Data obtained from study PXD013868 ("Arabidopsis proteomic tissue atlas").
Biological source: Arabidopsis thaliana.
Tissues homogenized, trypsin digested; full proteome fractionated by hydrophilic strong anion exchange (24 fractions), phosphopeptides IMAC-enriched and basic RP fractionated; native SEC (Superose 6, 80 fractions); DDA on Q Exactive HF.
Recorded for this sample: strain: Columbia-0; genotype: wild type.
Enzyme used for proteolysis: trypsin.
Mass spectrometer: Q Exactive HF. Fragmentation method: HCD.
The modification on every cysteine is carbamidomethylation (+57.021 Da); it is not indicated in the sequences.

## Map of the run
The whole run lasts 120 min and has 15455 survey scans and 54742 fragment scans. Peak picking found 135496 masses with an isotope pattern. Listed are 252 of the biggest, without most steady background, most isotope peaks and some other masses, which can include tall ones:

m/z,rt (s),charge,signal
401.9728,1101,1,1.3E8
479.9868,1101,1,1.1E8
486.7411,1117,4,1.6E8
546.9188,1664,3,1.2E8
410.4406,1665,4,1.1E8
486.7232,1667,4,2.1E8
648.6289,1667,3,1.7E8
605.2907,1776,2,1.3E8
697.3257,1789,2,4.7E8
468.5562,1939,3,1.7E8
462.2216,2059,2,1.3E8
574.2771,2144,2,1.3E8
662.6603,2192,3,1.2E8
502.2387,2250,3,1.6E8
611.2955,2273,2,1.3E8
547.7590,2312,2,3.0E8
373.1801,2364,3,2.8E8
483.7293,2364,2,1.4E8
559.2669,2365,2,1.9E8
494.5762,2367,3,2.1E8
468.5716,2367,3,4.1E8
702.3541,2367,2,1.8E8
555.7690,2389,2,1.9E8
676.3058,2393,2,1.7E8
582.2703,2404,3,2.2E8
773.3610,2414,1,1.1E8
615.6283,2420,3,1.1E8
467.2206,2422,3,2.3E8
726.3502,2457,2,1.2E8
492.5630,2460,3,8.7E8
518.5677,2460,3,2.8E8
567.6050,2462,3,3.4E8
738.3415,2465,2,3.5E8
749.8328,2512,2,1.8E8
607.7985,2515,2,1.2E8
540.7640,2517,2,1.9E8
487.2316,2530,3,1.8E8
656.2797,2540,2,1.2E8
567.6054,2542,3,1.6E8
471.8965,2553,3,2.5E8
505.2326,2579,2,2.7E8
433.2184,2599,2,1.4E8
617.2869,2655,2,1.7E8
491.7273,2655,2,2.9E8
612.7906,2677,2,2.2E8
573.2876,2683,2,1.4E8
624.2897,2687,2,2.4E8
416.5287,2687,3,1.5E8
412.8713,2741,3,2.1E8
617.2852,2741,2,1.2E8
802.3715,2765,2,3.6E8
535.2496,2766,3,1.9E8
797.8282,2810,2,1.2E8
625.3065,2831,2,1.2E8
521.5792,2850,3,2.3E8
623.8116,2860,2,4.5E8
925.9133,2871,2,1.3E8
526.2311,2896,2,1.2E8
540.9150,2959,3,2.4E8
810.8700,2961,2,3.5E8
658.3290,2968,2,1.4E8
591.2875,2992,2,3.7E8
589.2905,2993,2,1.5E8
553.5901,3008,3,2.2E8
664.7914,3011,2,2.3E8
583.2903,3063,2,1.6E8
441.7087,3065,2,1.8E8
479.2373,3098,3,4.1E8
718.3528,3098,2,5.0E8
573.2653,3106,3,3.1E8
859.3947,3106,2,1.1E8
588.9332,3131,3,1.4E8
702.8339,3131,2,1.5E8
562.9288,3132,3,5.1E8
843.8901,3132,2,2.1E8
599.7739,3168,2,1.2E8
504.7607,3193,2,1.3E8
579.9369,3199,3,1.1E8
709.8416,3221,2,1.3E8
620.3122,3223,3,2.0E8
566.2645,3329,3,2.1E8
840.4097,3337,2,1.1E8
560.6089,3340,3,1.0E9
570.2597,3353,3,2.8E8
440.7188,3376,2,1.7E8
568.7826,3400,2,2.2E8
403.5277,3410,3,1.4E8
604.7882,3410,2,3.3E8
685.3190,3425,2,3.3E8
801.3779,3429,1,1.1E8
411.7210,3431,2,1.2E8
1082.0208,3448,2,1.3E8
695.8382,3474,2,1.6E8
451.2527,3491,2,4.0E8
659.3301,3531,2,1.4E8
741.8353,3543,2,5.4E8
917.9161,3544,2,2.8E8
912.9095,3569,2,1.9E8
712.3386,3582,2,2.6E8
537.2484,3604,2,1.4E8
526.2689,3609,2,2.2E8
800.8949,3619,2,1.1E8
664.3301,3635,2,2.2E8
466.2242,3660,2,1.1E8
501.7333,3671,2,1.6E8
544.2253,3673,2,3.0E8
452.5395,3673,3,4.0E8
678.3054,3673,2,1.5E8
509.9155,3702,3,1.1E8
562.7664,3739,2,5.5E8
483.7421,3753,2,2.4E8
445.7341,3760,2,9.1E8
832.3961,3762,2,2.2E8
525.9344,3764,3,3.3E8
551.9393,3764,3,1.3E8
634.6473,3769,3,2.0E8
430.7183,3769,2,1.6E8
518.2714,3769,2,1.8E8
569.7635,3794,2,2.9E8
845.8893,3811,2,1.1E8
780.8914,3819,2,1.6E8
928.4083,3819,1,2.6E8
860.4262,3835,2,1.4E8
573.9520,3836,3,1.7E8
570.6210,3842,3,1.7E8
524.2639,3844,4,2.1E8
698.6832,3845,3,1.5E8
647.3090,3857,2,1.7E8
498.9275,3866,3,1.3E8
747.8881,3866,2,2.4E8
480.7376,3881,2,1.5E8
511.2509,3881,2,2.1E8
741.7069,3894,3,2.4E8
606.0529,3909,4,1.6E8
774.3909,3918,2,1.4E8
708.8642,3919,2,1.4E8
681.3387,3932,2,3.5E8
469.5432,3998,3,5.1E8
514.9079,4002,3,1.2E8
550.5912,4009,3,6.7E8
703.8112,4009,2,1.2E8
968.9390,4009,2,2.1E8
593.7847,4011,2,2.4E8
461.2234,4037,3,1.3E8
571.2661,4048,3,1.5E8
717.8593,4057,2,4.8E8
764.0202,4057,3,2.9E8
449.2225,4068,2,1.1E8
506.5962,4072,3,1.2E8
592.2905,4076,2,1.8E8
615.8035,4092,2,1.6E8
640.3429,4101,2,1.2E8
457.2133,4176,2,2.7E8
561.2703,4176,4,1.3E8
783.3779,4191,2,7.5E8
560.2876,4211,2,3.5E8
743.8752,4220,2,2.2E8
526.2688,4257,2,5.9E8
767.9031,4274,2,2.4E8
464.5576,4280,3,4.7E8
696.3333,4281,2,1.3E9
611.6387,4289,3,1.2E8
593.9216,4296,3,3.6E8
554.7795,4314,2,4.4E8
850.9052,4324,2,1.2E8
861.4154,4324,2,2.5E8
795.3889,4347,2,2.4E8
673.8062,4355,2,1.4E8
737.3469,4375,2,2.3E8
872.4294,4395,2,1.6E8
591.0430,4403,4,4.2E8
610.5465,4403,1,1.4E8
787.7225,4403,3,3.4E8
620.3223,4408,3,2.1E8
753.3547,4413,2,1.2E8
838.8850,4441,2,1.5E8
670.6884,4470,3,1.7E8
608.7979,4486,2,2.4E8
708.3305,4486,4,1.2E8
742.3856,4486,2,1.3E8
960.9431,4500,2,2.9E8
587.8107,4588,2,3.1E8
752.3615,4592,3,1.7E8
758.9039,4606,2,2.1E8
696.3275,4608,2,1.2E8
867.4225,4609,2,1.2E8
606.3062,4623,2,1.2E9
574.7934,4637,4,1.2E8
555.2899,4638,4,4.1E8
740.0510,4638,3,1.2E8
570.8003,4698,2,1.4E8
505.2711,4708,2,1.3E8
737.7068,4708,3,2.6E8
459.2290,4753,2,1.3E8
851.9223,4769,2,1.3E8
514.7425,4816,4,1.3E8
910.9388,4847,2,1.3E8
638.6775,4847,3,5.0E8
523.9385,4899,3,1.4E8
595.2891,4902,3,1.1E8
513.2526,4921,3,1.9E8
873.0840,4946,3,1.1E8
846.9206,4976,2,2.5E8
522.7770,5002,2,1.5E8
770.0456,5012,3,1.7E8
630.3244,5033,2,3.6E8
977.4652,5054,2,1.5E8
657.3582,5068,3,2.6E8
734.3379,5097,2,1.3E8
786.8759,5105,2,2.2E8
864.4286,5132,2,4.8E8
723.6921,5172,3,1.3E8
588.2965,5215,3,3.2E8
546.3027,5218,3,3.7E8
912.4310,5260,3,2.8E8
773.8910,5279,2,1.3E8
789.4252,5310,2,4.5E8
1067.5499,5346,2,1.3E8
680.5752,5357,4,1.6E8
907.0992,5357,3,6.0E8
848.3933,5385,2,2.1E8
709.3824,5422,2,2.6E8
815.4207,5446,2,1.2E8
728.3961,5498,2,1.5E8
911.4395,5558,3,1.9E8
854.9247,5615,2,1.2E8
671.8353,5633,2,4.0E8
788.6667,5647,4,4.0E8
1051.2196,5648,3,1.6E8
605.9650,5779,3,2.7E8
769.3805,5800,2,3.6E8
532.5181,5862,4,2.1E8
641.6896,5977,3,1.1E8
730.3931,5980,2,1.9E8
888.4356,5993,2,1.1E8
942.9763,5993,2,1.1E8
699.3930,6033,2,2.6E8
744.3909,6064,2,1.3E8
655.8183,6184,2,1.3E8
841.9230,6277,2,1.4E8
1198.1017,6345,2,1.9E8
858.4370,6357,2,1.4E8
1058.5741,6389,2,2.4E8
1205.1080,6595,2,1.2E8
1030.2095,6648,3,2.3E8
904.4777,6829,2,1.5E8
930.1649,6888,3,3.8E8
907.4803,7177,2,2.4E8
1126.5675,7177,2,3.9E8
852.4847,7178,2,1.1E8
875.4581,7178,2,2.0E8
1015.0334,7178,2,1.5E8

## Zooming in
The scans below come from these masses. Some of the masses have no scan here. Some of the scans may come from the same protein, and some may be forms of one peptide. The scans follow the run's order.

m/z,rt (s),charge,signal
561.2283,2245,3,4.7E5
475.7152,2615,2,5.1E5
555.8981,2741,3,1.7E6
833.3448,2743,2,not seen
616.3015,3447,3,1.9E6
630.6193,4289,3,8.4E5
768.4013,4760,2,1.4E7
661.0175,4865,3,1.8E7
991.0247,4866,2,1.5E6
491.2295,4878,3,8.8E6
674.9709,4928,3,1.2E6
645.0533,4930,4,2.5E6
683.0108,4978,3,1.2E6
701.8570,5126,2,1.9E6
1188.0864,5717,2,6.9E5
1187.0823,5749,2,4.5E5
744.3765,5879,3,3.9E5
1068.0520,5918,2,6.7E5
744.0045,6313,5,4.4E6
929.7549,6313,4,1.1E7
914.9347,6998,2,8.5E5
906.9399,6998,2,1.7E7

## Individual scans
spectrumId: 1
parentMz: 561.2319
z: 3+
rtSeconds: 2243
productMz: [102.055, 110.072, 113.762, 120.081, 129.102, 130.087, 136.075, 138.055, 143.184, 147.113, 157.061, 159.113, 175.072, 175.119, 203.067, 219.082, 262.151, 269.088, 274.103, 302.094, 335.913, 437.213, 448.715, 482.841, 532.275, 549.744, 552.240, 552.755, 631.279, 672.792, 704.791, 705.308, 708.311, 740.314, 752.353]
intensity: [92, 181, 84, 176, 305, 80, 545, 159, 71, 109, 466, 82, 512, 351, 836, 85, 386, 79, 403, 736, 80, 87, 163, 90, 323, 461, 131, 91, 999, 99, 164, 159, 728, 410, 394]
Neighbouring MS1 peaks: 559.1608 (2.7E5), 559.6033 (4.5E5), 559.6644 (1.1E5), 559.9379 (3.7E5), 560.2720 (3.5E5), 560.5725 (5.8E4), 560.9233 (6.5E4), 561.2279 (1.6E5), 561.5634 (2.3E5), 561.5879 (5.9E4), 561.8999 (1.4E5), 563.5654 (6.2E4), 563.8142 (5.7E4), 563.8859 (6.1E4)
Assignment: SDAM[Oxidation]YSDRDFSESR (prob. 99%)
Source protein: hypothetical protein (AT9943_LOCUS19757, A0A7G2FCN3)
Peak labels:
631.279 → y10++
203.067 → b2
136.075 → immonium Y
175.072 → a2
549.744 → y9++
740.314 → y6
274.103 → b3
262.151 → y2
175.119 → y1
120.081 → immonium F
704.791 → y11++
448.715 → y7++
672.792 → y11-CH4SO++
102.055 → immonium E
219.082 → int AM[Oxidation]

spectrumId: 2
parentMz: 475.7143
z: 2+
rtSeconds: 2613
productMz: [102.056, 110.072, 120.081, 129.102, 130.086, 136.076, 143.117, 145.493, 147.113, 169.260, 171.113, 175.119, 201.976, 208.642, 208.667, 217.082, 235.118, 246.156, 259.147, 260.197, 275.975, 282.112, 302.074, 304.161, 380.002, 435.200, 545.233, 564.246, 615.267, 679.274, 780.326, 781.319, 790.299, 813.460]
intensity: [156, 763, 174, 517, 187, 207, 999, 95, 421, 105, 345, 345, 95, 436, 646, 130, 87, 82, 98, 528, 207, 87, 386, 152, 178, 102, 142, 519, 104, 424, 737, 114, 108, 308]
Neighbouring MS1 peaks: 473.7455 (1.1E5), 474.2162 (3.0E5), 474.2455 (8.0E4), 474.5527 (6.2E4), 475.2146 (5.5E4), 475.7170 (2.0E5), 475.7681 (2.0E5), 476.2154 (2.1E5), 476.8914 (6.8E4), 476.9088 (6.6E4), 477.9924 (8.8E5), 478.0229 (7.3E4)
Assignment: GLTDEMER (prob. 99%)
Source protein: Leucine aminopeptidase (LKHA4, Q9FY49)
Peak labels:
143.117 → a2
780.326 → y6
564.246 → y4
679.274 → y5
175.119 → y1
171.113 → b2
102.056 → immonium E
304.161 → y2
435.200 → y3

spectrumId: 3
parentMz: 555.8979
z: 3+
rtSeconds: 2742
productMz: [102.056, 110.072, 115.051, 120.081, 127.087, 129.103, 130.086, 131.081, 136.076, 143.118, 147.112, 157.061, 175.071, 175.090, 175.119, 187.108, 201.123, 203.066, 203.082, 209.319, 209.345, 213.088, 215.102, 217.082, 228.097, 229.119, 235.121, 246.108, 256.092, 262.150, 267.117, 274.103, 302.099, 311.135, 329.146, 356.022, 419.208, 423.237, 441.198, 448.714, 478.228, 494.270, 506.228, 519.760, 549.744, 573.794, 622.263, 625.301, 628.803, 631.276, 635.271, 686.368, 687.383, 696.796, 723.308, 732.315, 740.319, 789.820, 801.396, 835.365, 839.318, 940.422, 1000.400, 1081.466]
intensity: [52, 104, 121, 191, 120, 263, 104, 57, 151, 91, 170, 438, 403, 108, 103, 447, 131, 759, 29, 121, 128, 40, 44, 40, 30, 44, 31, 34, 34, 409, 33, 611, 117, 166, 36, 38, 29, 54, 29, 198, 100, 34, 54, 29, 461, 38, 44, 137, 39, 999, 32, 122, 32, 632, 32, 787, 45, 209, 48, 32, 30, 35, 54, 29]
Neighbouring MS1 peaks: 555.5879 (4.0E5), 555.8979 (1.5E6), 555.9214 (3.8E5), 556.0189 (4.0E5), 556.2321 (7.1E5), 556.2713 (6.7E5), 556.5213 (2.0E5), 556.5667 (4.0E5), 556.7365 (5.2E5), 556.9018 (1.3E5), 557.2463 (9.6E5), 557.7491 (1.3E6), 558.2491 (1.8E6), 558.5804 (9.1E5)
Compared with scan 1, the neutral mass is about 16.00 Da lighter. The peaks in common include scan 1's b2, b3, y1, y2, y6, y7++, y9++ and y10++. Moved by the same mass, divided by the ion's charge: that scan's y11++ to 696.796.
Assignment: SDAMYSDRDFSESR (prob. 99%)
Source protein: hypothetical protein (AT9943_LOCUS19757, A0A7G2FCN3)
Peak labels:
631.276 → y10++
732.315 → y12++
203.066 → b2
696.796 → y11++
274.103 → b3
549.744 → y9++
262.150 → y2
175.071 → a2
448.714 → y7++
120.081 → immonium F
136.076 → immonium Y
175.119 → y1
478.228 → y4
506.228 → y8++
102.056 → immonium E
740.319 → y6
217.082 → int SE
256.092 → b3-H2O
246.108 → a3

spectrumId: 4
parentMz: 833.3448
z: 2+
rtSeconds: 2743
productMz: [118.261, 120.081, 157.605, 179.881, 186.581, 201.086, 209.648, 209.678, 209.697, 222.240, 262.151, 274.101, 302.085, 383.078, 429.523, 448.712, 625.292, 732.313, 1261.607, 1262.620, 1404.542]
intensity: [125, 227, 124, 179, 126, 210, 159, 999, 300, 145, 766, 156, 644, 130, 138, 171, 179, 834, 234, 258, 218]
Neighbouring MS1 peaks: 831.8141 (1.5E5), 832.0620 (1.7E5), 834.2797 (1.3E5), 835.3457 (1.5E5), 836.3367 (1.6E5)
Same neutral mass as scan 3, at another charge and at about the same time. Recurring here: scan 3's b3, y2, y7++ and y12++.
Assignment: SDAMYSDRDFSESR (prob. 90%)
Source protein: hypothetical protein (AT9943_LOCUS19757, A0A7G2FCN3)
Peak labels:
732.313 → y12++
262.151 → y2
120.081 → immonium F
1404.542 → b12
625.292 → y5
448.712 → y7++
274.101 → b3

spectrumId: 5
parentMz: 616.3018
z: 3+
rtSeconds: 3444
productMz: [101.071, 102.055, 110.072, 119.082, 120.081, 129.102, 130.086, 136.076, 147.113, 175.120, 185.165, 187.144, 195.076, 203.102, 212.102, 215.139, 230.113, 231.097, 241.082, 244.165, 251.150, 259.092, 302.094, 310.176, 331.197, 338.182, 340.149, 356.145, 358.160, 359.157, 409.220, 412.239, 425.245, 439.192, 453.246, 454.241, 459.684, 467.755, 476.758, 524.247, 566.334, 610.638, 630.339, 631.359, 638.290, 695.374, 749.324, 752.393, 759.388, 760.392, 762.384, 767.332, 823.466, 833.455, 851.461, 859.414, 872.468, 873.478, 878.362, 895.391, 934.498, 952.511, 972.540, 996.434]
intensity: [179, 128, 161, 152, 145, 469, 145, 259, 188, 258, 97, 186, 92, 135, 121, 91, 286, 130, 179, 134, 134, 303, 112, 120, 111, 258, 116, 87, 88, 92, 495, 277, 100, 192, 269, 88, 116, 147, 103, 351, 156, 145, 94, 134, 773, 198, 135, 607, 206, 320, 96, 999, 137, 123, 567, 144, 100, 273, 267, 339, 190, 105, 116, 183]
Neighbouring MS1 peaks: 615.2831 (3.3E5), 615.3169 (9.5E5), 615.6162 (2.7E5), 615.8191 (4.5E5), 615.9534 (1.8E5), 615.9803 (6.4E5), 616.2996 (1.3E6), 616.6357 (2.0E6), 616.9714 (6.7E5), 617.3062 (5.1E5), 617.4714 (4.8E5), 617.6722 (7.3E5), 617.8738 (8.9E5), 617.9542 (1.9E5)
Assignment: TTLHLEGVTQENDAYR (prob. 99%)
Source protein: Lysine-specific demethylase JMJ21 (JMJ21, Q9M9E8)
Peak labels:
767.332 → y6
638.290 → y5
752.393 → b7
851.461 → b8
409.220 → y3
524.247 → y4
895.391 → y7
230.113 → int TQ
453.246 → b4
878.362 → y7-NH3
136.076 → immonium Y
338.182 → y2
175.120 → y1
695.374 → b6
439.192 → y7-H2O++
934.498 → b9-H2O
187.144 → int TL-CO
996.434 → y8
101.071 → immonium Q
110.072 → immonium H
566.334 → b5
467.755 → b9-H2O++
823.466 → a8
203.102 → b2
749.324 → y6-H2O
251.150 → int LH
102.055 → immonium E
833.455 → b8-H2O
212.102 → int TQ-H2O
952.511 → b9
476.758 → b9++
359.157 → int TQE
215.139 → int TL

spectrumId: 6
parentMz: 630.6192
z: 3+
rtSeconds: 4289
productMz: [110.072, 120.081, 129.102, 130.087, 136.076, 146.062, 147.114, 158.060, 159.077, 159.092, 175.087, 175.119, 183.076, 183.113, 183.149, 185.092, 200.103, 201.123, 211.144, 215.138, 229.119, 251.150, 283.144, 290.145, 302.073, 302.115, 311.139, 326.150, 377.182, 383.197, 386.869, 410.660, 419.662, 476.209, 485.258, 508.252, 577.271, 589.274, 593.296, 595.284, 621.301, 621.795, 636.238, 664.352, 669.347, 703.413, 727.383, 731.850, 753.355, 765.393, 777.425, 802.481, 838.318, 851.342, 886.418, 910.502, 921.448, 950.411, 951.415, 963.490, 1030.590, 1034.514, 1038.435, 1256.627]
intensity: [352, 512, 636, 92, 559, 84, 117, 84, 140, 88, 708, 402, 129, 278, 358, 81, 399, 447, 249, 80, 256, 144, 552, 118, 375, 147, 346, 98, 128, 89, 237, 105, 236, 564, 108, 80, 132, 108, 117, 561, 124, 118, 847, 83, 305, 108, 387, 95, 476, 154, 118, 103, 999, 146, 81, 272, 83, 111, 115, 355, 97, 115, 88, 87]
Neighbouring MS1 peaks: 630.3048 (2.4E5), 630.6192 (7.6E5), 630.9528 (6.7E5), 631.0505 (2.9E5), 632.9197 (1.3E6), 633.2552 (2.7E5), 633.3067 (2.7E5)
Assignment: HLEAGSLGSSLW[Oxidation]CGEDR (prob. 90%)
Source protein: Leucine aminopeptidase (LKHA4, Q9FY49)
Peak labels:
838.318 → y6
636.238 → y5
476.209 → y4
595.284 → b6
175.119 → y1
110.072 → immonium H
419.662 → y6++
765.393 → b8
251.150 → b2
577.271 → b6-H2O
290.145 → y2
1034.514 → b11-H2O
410.660 → y6-H2O++
383.197 → b8++
159.092 → immonium W
1038.435 → y8
921.448 → b10-H2O
508.252 → b5

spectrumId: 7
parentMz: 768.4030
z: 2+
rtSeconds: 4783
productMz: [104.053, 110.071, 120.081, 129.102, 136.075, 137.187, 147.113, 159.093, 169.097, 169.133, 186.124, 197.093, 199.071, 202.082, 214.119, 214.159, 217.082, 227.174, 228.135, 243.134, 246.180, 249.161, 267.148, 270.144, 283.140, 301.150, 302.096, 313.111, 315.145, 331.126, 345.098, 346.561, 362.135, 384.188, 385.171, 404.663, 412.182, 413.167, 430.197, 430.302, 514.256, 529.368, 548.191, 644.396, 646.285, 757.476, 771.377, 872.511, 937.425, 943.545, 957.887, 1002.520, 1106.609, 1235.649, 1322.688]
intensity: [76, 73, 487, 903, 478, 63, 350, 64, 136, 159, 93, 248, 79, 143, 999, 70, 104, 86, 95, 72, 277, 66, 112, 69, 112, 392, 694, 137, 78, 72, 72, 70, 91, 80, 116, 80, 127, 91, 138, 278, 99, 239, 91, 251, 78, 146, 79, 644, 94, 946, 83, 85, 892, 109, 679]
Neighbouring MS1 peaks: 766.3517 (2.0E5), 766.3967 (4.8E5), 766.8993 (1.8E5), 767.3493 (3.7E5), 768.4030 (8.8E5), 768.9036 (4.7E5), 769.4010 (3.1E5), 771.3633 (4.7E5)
Assignment: VNSEYADLDVAIVK (prob. 99%)
Source protein: Putative clathrin assembly protein At2g01600 (At2g01600, Q8LBH2)
Peak labels:
214.119 → b2
943.545 → y9
129.102 → y1-H2O
1106.609 → y10
1322.688 → y12
872.511 → y8
136.075 → immonium Y
301.150 → b3
147.113 → y1
430.302 → y4
246.180 → y2
644.396 → y6
197.093 → b2-NH3
529.368 → y5
757.476 → y7
202.082 → int NS
430.197 → b4
313.111 → int NSE-H2O
412.182 → b4-H2O
283.140 → b3-H2O
1235.649 → y11
217.082 → int SE
186.124 → a2
413.167 → b4-NH3
199.071 → int SE-H2O
646.285 → b6-H2O
331.126 → int NSE

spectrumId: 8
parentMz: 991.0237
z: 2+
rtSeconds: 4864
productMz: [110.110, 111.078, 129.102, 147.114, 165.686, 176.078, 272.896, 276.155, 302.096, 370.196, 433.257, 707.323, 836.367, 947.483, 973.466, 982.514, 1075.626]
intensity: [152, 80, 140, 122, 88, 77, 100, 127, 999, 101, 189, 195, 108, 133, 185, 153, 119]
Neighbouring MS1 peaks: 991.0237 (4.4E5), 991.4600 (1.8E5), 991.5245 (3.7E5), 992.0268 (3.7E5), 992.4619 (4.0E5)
Assignment: YLRPLFTALAQSGGTEEK (prob. 90%)
Source protein: Leucine aminopeptidase (LKHA4, Q9FY49)
Peak labels:
707.323 → y7
433.257 → b3
982.514 → precursor-NH3++
129.102 → y1-H2O
276.155 → y2
147.114 → y1
1075.626 → b9

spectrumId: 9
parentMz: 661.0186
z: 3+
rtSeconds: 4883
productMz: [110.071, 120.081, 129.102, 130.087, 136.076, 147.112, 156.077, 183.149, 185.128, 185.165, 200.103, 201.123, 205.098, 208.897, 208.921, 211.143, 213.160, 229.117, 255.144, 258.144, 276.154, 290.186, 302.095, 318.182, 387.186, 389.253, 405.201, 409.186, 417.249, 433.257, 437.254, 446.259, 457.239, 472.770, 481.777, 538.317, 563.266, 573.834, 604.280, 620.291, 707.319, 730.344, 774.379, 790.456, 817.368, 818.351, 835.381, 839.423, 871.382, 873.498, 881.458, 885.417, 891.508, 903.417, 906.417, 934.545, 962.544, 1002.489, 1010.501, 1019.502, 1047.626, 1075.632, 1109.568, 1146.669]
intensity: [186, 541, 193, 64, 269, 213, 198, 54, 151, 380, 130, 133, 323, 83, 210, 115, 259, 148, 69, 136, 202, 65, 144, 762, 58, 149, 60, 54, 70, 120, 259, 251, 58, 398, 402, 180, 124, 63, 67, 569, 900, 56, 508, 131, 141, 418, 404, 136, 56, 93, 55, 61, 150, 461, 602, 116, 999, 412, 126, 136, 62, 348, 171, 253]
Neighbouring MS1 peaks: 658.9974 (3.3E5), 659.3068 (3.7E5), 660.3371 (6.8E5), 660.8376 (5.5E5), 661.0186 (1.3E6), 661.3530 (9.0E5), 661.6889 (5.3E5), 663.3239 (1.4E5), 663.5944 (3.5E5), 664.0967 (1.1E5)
The same neutral mass as scan 8, at another charge and at about the same time. Shared peaks include that scan's b3, b9, y1, y2 and y7.
Assignment: YLRPLFTALAQSGGTEEK (prob. 99%)
Source protein: Leucine aminopeptidase (LKHA4, Q9FY49)
Peak labels:
962.544 → b8
707.319 → y7
906.417 → y9
620.291 → y6
120.081 → immonium F
818.351 → y8-NH3
1002.489 → y10-NH3
835.381 → y8
481.777 → b8++
472.770 → b8-H2O++
1075.632 → b9
136.076 → immonium Y
437.254 → b7-H2O++
1146.669 → b10
446.259 → b7++
147.112 → y1
276.154 → y2
129.102 → y1-H2O
538.317 → b9++
185.128 → int AL
891.508 → b7
817.368 → y8-H2O
1019.502 → y10
258.144 → y2-H2O
790.456 → b6
200.103 → int AQ
563.266 → y5
433.257 → b3
211.143 → int PL
873.498 → b7-H2O
130.087 → y1-NH3
573.834 → b10++
405.201 → y3
387.186 → y3-H2O
183.149 → int PL-CO
409.186 → y8-H2O++

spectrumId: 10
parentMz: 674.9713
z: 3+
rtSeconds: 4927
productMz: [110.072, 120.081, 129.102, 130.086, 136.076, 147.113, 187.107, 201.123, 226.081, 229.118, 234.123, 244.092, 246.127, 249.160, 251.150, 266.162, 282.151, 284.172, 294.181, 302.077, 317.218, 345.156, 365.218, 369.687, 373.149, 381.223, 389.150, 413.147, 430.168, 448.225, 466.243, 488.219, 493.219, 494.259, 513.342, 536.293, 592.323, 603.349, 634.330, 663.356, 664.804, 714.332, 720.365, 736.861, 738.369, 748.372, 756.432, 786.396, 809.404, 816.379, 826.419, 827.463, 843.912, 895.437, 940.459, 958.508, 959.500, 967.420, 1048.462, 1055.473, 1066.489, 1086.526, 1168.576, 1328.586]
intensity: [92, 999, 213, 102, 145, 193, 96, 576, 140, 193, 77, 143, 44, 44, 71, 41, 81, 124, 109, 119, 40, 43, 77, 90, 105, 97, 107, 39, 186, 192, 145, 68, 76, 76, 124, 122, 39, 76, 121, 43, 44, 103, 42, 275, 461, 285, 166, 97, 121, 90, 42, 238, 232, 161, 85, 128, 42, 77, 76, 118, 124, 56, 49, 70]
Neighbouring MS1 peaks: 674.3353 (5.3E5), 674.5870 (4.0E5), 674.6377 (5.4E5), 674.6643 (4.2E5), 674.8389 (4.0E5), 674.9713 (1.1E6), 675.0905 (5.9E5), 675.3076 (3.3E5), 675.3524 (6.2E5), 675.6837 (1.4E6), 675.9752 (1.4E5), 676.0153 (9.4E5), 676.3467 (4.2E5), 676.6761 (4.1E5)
Assignment: ENFGFVCLDMAPGYHHK as its M+1 isotope (prob. 99%)
Source protein: Lysine-specific demethylase JMJ21 (JMJ21, Q9M9E8)
Peak labels:
120.081 → immonium F
201.123 → int LD-CO
738.369 → y6
129.102 → y1-H2O
229.118 → int LD
147.113 → y1
430.168 → b4-H2O
136.076 → immonium Y
244.092 → b2
226.081 → b2-H2O
284.172 → y2
809.404 → y7
1055.473 → y9
389.150 → int CLD
373.149 → b3-H2O
714.332 → y12++
130.086 → y1-NH3
110.072 → immonium H
816.379 → y14++
369.687 → y6++
940.459 → y8
967.420 → b8
1328.586 → y11
488.219 → int VCLD
664.804 → y11++
266.162 → y2-H2O

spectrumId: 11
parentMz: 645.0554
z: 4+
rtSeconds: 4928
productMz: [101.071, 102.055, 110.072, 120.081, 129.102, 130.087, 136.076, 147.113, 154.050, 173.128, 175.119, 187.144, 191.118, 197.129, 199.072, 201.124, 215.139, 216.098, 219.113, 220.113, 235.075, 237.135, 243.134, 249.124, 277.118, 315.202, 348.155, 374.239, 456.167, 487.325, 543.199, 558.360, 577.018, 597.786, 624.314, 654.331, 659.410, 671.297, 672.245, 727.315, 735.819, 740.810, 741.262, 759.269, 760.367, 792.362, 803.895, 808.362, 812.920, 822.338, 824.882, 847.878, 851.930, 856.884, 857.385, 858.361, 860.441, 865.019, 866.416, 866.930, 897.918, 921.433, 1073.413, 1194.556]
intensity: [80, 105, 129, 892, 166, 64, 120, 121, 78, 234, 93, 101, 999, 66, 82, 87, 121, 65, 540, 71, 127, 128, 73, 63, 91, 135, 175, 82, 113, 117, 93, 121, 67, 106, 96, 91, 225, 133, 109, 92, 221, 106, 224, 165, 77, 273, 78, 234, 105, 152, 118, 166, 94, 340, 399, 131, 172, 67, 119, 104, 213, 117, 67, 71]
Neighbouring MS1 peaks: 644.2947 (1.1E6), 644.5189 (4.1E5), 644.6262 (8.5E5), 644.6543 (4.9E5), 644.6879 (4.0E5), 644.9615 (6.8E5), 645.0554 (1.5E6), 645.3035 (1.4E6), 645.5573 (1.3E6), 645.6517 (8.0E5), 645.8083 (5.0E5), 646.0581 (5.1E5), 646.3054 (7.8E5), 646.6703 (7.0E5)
Assignment: HGTCSESVIDQHEYFQTALNLK (prob. 99%)
Source protein: Ribonuclease 1 (RNS1, P42813)
Peak labels:
120.081 → immonium F
659.410 → y6
741.262 → b7-H2O
860.441 → y14++
129.102 → y1-H2O
759.269 → b7
822.338 → b14++
110.072 → immonium H
147.113 → y1
558.360 → y5
136.076 → immonium Y
487.325 → y4
456.167 → b4
672.245 → b6
740.810 → b13++
102.055 → immonium E
851.930 → y14-NH3++
543.199 → b5
374.239 → y3
101.071 → immonium Q
803.895 → y13++
130.087 → y1-NH3

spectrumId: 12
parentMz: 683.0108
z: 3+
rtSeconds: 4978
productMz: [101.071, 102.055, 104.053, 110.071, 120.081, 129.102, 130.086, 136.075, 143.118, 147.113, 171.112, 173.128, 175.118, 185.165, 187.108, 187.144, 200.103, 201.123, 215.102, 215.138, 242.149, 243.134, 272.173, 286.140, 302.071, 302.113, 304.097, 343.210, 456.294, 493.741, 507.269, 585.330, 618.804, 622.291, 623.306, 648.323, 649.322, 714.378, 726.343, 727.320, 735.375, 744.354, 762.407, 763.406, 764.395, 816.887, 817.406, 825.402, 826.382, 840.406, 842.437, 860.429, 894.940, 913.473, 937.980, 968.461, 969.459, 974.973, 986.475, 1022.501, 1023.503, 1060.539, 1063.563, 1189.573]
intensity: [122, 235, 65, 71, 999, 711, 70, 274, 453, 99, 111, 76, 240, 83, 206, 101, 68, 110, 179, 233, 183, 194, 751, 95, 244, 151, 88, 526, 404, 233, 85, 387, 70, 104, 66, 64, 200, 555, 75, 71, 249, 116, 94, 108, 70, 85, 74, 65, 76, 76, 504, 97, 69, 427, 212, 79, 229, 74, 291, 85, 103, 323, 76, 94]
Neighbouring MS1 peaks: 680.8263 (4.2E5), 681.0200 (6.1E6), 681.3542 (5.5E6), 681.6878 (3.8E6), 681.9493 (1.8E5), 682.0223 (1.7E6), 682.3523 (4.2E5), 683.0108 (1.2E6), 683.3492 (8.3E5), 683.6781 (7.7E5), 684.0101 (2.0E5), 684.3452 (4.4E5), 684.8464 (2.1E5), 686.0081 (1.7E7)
Assignment: QGKTEEALEFAQEELAPR as its M+1 isotope (prob. 99%)
Source protein: Protein GID8 homolog (GID8, Q84WK5)
Peak labels:
120.081 → immonium F
272.173 → y2
714.378 → y6
343.210 → y3
842.437 → y7
913.473 → y8
456.294 → y4
585.330 → y5
1060.539 → y9
986.475 → b9
175.118 → y1
102.055 → immonium E
493.741 → b9++
215.138 → int LE-CO
969.459 → b9-NH3
243.134 → int LE
101.071 → a1
744.354 → b7
1023.503 → precursor++
1189.573 → y10
968.461 → b9-H2O
840.406 → b8-NH3
726.343 → b7-H2O
727.320 → b7-NH3
200.103 → int AQ
825.402 → y7-NH3

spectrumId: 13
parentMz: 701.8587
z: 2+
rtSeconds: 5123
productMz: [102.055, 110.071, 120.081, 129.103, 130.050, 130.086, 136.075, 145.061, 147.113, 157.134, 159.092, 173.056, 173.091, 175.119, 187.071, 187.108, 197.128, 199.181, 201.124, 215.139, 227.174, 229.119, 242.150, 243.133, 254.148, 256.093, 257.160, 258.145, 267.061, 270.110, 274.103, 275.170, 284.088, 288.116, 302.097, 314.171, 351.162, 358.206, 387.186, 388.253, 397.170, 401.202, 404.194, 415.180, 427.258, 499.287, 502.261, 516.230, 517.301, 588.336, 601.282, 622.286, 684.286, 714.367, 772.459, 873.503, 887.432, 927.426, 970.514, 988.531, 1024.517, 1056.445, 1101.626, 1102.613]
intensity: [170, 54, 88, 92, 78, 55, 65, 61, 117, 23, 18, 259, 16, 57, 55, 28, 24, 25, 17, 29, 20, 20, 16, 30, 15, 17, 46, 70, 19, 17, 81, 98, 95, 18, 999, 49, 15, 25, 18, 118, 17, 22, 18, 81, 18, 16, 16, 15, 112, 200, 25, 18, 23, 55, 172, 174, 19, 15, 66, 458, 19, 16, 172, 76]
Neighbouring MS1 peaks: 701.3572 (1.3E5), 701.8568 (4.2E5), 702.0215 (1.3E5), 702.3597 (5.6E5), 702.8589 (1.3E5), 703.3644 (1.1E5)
Assignment: N[Deamidated]GEIDTALAELQK (prob. 98%)
Source protein: Ran-binding protein M homolog (RANBPM, F4HYD7)
Peak labels:
302.097 → b3
988.531 → y9
173.056 → b2
588.336 → y5
873.503 → y8
1101.626 → y10
772.459 → y7
102.055 → immonium E
388.253 → y3
147.113 → y1
517.301 → y4
275.170 → y2
284.088 → b3-H2O
129.103 → y1-H2O
274.103 → a3
415.180 → b4
258.145 → y2-NH3
970.514 → y9-H2O
145.061 → a2
130.086 → y1-NH3
187.071 → int GE
314.171 → int LAE
257.160 → y2-H2O
243.133 → int EI
215.139 → int EI-CO
684.286 → b7-H2O
401.202 → int IDTA
229.119 → int ID
427.258 → int LAEL
387.186 → a4
201.124 → int ID-CO
397.170 → b4-H2O
173.091 → int TA
242.150 → int LQ
499.287 → y4-H2O

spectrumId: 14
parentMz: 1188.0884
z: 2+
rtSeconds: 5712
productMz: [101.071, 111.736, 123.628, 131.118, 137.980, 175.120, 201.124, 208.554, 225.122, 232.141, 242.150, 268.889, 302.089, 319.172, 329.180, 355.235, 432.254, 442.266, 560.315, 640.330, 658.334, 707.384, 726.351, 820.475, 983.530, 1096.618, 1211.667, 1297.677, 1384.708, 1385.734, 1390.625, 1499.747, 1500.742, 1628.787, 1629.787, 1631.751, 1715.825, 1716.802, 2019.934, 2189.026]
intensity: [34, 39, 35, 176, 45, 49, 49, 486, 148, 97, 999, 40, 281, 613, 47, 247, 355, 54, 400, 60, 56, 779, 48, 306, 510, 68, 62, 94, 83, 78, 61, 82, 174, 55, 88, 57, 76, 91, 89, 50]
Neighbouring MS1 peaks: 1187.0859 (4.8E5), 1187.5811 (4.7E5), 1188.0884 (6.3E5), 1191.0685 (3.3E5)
Assignment: LQLSDTSEDSSNIYIFQISGR as its M+2 isotope (prob. 99%)
Source protein: Mannosyl-oligosaccharide glucosidase GCS1 (GCS1, F4HTM3)
Peak labels:
242.150 → b2
707.384 → y6
319.172 → y3
983.530 → y8
560.315 → y5
432.254 → y4
820.475 → y7
355.235 → b3
1500.742 → y13 iso1
225.122 → b2-NH3
232.141 → y2
1297.677 → y11
1629.787 → y14 iso1
1384.708 → y12
1499.747 → y13
1715.825 → y15
1096.618 → y9
1390.625 → b13
640.330 → b6-H2O
658.334 → b6
1628.787 → y14
442.266 → b4
175.120 → y1
201.124 → int LS
329.180 → int QLS
101.071 → immonium Q

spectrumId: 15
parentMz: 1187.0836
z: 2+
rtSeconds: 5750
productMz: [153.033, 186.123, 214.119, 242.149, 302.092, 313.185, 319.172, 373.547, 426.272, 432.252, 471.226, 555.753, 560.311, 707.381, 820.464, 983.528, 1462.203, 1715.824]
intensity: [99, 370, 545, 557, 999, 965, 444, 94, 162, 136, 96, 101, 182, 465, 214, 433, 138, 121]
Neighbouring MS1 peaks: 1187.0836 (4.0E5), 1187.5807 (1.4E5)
Assignment: LQLSDTSEDSSNIYIFQISGR (prob. 90%)
Source protein: Mannosyl-oligosaccharide glucosidase GCS1 (GCS1, F4HTM3)
Peak labels:
242.149 → b2
707.381 → y6
319.172 → y3
983.528 → y8
820.464 → y7
560.311 → y5
432.252 → y4
1715.824 → y15

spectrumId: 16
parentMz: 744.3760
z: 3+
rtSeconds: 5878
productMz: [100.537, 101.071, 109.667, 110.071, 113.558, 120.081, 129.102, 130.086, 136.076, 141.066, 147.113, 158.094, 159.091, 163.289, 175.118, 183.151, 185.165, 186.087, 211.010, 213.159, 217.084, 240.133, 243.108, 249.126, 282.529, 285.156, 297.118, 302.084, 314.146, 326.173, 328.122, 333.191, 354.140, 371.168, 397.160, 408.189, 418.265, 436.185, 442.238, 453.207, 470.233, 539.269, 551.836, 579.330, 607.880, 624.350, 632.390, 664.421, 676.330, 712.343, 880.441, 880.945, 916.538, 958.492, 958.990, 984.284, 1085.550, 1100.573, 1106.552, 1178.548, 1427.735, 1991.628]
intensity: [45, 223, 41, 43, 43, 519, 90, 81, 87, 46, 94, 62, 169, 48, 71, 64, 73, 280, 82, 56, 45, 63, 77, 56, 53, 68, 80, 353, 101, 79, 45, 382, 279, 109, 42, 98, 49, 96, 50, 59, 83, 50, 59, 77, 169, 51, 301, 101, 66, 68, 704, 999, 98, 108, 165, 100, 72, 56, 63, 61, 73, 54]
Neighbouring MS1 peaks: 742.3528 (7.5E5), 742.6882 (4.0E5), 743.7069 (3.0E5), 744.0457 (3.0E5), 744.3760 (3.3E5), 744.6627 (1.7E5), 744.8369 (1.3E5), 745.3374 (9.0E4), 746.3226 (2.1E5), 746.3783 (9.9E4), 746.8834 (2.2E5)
Assignment: no peptide assigned

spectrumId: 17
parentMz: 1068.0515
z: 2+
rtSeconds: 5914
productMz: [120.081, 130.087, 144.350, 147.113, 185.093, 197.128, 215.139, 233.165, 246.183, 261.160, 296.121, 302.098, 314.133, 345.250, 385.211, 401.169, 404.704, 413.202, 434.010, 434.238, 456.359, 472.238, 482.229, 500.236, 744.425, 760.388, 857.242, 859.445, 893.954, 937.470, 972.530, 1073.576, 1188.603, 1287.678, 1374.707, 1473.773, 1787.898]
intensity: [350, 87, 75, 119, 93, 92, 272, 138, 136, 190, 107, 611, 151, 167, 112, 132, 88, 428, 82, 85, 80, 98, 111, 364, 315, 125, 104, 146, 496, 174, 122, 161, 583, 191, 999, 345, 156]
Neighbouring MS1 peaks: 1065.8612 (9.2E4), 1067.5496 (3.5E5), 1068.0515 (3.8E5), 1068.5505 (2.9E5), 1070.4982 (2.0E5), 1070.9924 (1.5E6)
Assignment: unassigned
Several fragments fit a peptide of similar m/z: FLSPSEVSVDTIDGENVVVK (2+, m/z 1067.55): y1 147.113, y2 246.183, b2 261.160, y3 345.250, y7 744.425, b7 760.388, y9 972.530, y11 1188.603, y12 1287.678, y13 1374.707, y14 1473.773

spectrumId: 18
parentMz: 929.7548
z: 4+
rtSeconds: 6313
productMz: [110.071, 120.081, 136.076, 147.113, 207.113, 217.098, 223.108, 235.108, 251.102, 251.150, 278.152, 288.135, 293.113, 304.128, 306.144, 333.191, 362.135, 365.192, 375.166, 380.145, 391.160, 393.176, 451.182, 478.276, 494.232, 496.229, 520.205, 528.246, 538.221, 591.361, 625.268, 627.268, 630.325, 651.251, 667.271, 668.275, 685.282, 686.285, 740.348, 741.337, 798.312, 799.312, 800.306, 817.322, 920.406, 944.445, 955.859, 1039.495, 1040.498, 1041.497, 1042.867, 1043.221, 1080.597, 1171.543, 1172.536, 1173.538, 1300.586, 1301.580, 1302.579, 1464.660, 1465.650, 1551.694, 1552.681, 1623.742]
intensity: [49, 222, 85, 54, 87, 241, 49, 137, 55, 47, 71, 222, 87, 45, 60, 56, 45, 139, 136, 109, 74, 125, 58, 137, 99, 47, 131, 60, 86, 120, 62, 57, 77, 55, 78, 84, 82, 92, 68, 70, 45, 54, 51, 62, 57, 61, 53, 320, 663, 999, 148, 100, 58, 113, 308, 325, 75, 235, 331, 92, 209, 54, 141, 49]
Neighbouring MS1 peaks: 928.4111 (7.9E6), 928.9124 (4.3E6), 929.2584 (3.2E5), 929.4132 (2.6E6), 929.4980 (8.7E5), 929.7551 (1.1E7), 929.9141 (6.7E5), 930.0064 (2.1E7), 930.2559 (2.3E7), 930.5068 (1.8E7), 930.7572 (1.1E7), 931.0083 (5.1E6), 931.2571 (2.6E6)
Assignment: NLHLLPYPPVTRPELLNVNAVHEELNIPAEWK (prob. 60%); alternatively other (prob. 40%)
Source protein: Lysine-specific demethylase JMJ21 (JMJ21, Q9M9E8), if the peptide is right
Peak labels:
365.192 → b3
478.276 → b4
591.361 → b5
136.076 → immonium Y
630.325 → y5
333.191 → y2
147.113 → y1
955.859 → y25+++
223.108 → y3-NH3++
110.071 → immonium H

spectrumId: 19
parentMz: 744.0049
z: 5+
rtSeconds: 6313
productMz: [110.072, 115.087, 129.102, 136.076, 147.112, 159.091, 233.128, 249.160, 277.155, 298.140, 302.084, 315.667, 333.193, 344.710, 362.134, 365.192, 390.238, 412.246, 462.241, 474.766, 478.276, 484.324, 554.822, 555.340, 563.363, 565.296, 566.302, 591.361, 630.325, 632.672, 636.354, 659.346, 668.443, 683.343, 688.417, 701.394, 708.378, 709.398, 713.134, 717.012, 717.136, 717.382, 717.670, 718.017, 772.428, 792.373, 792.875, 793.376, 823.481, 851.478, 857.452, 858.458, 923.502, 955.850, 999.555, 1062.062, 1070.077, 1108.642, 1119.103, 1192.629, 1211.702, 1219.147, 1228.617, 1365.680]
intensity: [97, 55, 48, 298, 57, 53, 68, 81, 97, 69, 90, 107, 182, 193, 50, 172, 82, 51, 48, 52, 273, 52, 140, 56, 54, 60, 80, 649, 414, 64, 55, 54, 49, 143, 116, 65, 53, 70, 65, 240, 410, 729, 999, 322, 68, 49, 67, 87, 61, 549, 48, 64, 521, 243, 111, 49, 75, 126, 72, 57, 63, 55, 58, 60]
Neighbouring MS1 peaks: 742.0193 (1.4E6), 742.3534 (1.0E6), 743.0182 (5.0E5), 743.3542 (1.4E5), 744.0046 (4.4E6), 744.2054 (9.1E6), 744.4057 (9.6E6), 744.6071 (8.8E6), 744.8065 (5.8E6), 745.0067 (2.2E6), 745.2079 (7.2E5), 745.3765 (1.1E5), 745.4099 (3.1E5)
Assignment: NLHLLPYPPVTRPELLNVNAVHEELNIPAEWK (prob. 90%)
Source protein: Lysine-specific demethylase JMJ21 (JMJ21, Q9M9E8)
Peak labels:
591.361 → b5
851.478 → b7
923.502 → y24+++
630.325 → y5
136.076 → immonium Y
478.276 → b4
955.850 → y25+++
344.710 → b6++
333.193 → y2
365.192 → b3
683.343 → y11++
688.417 → b6
315.667 → y5++
110.072 → immonium H
298.140 → int PAE
701.394 → b12++
823.481 → a7
1365.680 → y11
1228.617 → y10
147.112 → y1
563.363 → a5
659.346 → y17+++
159.091 → immonium W
474.766 → b8++
129.102 → y1-H2O
857.452 → y7
462.241 → y3

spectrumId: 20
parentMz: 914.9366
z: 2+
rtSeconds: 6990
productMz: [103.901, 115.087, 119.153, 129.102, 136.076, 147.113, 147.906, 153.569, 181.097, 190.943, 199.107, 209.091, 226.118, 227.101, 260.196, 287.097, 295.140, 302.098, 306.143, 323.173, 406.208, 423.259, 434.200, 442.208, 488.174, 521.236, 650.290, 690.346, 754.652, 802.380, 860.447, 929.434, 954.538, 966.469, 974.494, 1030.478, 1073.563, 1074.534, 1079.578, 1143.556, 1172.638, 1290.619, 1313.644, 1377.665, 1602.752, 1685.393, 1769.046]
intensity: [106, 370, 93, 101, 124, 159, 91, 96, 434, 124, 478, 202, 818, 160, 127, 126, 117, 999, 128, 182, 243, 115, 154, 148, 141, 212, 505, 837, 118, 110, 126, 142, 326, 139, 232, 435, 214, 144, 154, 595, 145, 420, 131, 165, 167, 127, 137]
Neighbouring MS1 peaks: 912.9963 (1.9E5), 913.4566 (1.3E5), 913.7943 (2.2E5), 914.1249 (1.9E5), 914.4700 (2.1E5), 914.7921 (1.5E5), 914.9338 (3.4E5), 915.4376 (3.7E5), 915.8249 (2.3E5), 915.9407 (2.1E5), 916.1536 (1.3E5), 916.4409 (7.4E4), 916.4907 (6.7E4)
Assignment: EPPQSFLTTM[Oxidation]EEYIK (prob. 99%)
Source protein: Putative clathrin assembly protein At2g01600 (At2g01600, Q8LBH2)
Peak labels:
1143.556 → y9
199.107 → a2
1030.478 → y8
1290.619 → y10
521.236 → b5-H2O
209.091 → b2-H2O
323.173 → int PPQ
1602.752 → y13
1377.665 → y11
227.101 → b2
147.113 → y1
434.200 → b4-H2O
929.434 → y7
966.469 → y8-CH4SO
306.143 → b3-H2O
260.196 → y2
136.076 → immonium Y
423.259 → y3
129.102 → y1-H2O

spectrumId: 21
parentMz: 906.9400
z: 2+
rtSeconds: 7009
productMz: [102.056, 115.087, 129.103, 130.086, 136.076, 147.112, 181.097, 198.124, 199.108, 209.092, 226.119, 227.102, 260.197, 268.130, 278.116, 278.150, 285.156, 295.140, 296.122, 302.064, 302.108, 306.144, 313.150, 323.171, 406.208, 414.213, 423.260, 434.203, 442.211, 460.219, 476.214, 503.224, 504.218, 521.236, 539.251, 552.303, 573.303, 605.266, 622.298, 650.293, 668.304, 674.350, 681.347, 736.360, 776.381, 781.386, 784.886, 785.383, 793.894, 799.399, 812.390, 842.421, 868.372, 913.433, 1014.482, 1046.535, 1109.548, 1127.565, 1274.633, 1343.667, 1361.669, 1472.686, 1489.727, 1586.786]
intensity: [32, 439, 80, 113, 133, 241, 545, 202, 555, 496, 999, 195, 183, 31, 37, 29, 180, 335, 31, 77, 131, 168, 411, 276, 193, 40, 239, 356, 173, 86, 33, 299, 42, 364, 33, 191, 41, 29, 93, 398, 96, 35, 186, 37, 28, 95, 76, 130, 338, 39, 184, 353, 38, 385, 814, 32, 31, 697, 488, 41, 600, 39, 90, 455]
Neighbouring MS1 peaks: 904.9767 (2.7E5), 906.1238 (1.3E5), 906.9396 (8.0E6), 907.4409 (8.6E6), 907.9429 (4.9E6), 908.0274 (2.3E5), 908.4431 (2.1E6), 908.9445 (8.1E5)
Against scan 20, the neutral mass is about 15.99 Da lighter. The peaks in common include scan 20's b2, y1, y2 and y3. Moved by the same mass: scan 20's y7 to 913.433, y8 to 1014.482, y9 to 1127.565, y10 to 1274.633, y11 to 1361.669.
Assignment: EPPQSFLTTMEEYIK (prob. 99%)
Source protein: Putative clathrin assembly protein At2g01600 (At2g01600, Q8LBH2)
Peak labels:
226.119 → int PQ
1014.482 → y8
1127.565 → y9
1361.669 → y11
199.108 → a2
209.092 → b2-H2O
1274.633 → y10
1586.786 → y13
313.150 → int PQS
913.433 → y7
521.236 → b5-H2O
434.203 → b4-H2O
842.421 → y14++
793.894 → y13++
295.140 → int PQS-H2O
323.171 → int PPQ
147.112 → y1
423.260 → y3
198.124 → int PQ-CO
227.102 → b2
552.303 → y4
681.347 → y5
812.390 → y6
260.197 → y2
306.144 → b3-H2O
136.076 → immonium Y
785.383 → y13-NH3++
130.086 → y1-NH3
668.304 → b6-H2O
781.386 → b7-H2O
1489.727 → y12
460.219 → int PQSF
129.103 → y1-H2O
784.886 → y13-H2O++
1343.667 → y11-H2O
573.303 → int PQSFL
799.399 → b7
1472.686 → y12-NH3
736.360 → y12-H2O++
674.350 → int PQSFLT
539.251 → b5
102.056 → a1
1109.548 → y9-H2O

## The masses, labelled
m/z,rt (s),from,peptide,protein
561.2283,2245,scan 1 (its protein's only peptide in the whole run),SDAM[Oxidation]YSDRDFSESR,hypothetical protein (A0A7G2FCN3) (rests on one peptide)
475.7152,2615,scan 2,GLTDEMER,LKHA4
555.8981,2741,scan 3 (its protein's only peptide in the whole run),SDAMYSDRDFSESR,hypothetical protein (A0A7G2FCN3) (rests on one peptide)
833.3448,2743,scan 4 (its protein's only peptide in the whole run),SDAMYSDRDFSESR,hypothetical protein (A0A7G2FCN3) (rests on one peptide)
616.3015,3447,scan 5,TTLHLEGVTQENDAYR,JMJ21
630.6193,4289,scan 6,HLEAGSLGSSLW[Oxidation]CGEDR,LKHA4
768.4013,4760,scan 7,VNSEYADLDVAIVK,At2g01600
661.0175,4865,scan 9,YLRPLFTALAQSGGTEEK,LKHA4
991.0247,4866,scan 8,YLRPLFTALAQSGGTEEK,LKHA4
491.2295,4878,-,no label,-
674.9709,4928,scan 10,ENFGFVCLDMAPGYHHK as its M+1 isotope,JMJ21
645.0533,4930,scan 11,HGTCSESVIDQHEYFQTALNLK,RNS1
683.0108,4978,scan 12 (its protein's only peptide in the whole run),QGKTEEALEFAQEELAPR as its M+1 isotope,GID8 (rests on one peptide)
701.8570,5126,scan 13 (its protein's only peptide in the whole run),N[Deamidated]GEIDTALAELQK,RANBPM (rests on one peptide)
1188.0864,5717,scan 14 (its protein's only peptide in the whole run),LQLSDTSEDSSNIYIFQISGR as its M+2 isotope,GCS1 (rests on one peptide)
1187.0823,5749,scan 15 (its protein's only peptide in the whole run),LQLSDTSEDSSNIYIFQISGR,GCS1 (rests on one peptide)
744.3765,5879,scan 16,no label,-
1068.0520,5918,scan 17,no label,-
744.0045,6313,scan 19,NLHLLPYPPVTRPELLNVNAVHEELNIPAEWK,JMJ21
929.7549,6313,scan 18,NLHLLPYPPVTRPELLNVNAVHEELNIPAEWK (uncertain),"JMJ21, if the peptide is right"
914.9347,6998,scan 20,EPPQSFLTTM[Oxidation]EEYIK,At2g01600
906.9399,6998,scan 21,EPPQSFLTTMEEYIK,At2g01600

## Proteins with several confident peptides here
- Scans 2, 6, 8 and 9: 3 peptides of Leucine aminopeptidase (LKHA4, Q9FY49). These scans cover residues 181-197, 362-369 and 569-586 of its 616 residues.
- Scans 5, 10 and 19: 3 peptides of Lysine-specific demethylase JMJ21 (JMJ21, Q9M9E8). These scans cover residues 78-93, 366-382 and 707-738 of its 943 residues. Scan 18 may belong here too.
- Scans 7, 20 and 21: 2 peptides of Putative clathrin assembly protein At2g01600 (At2g01600, Q8LBH2). These scans cover residues 25-38 and 294-308 of its 571 residues.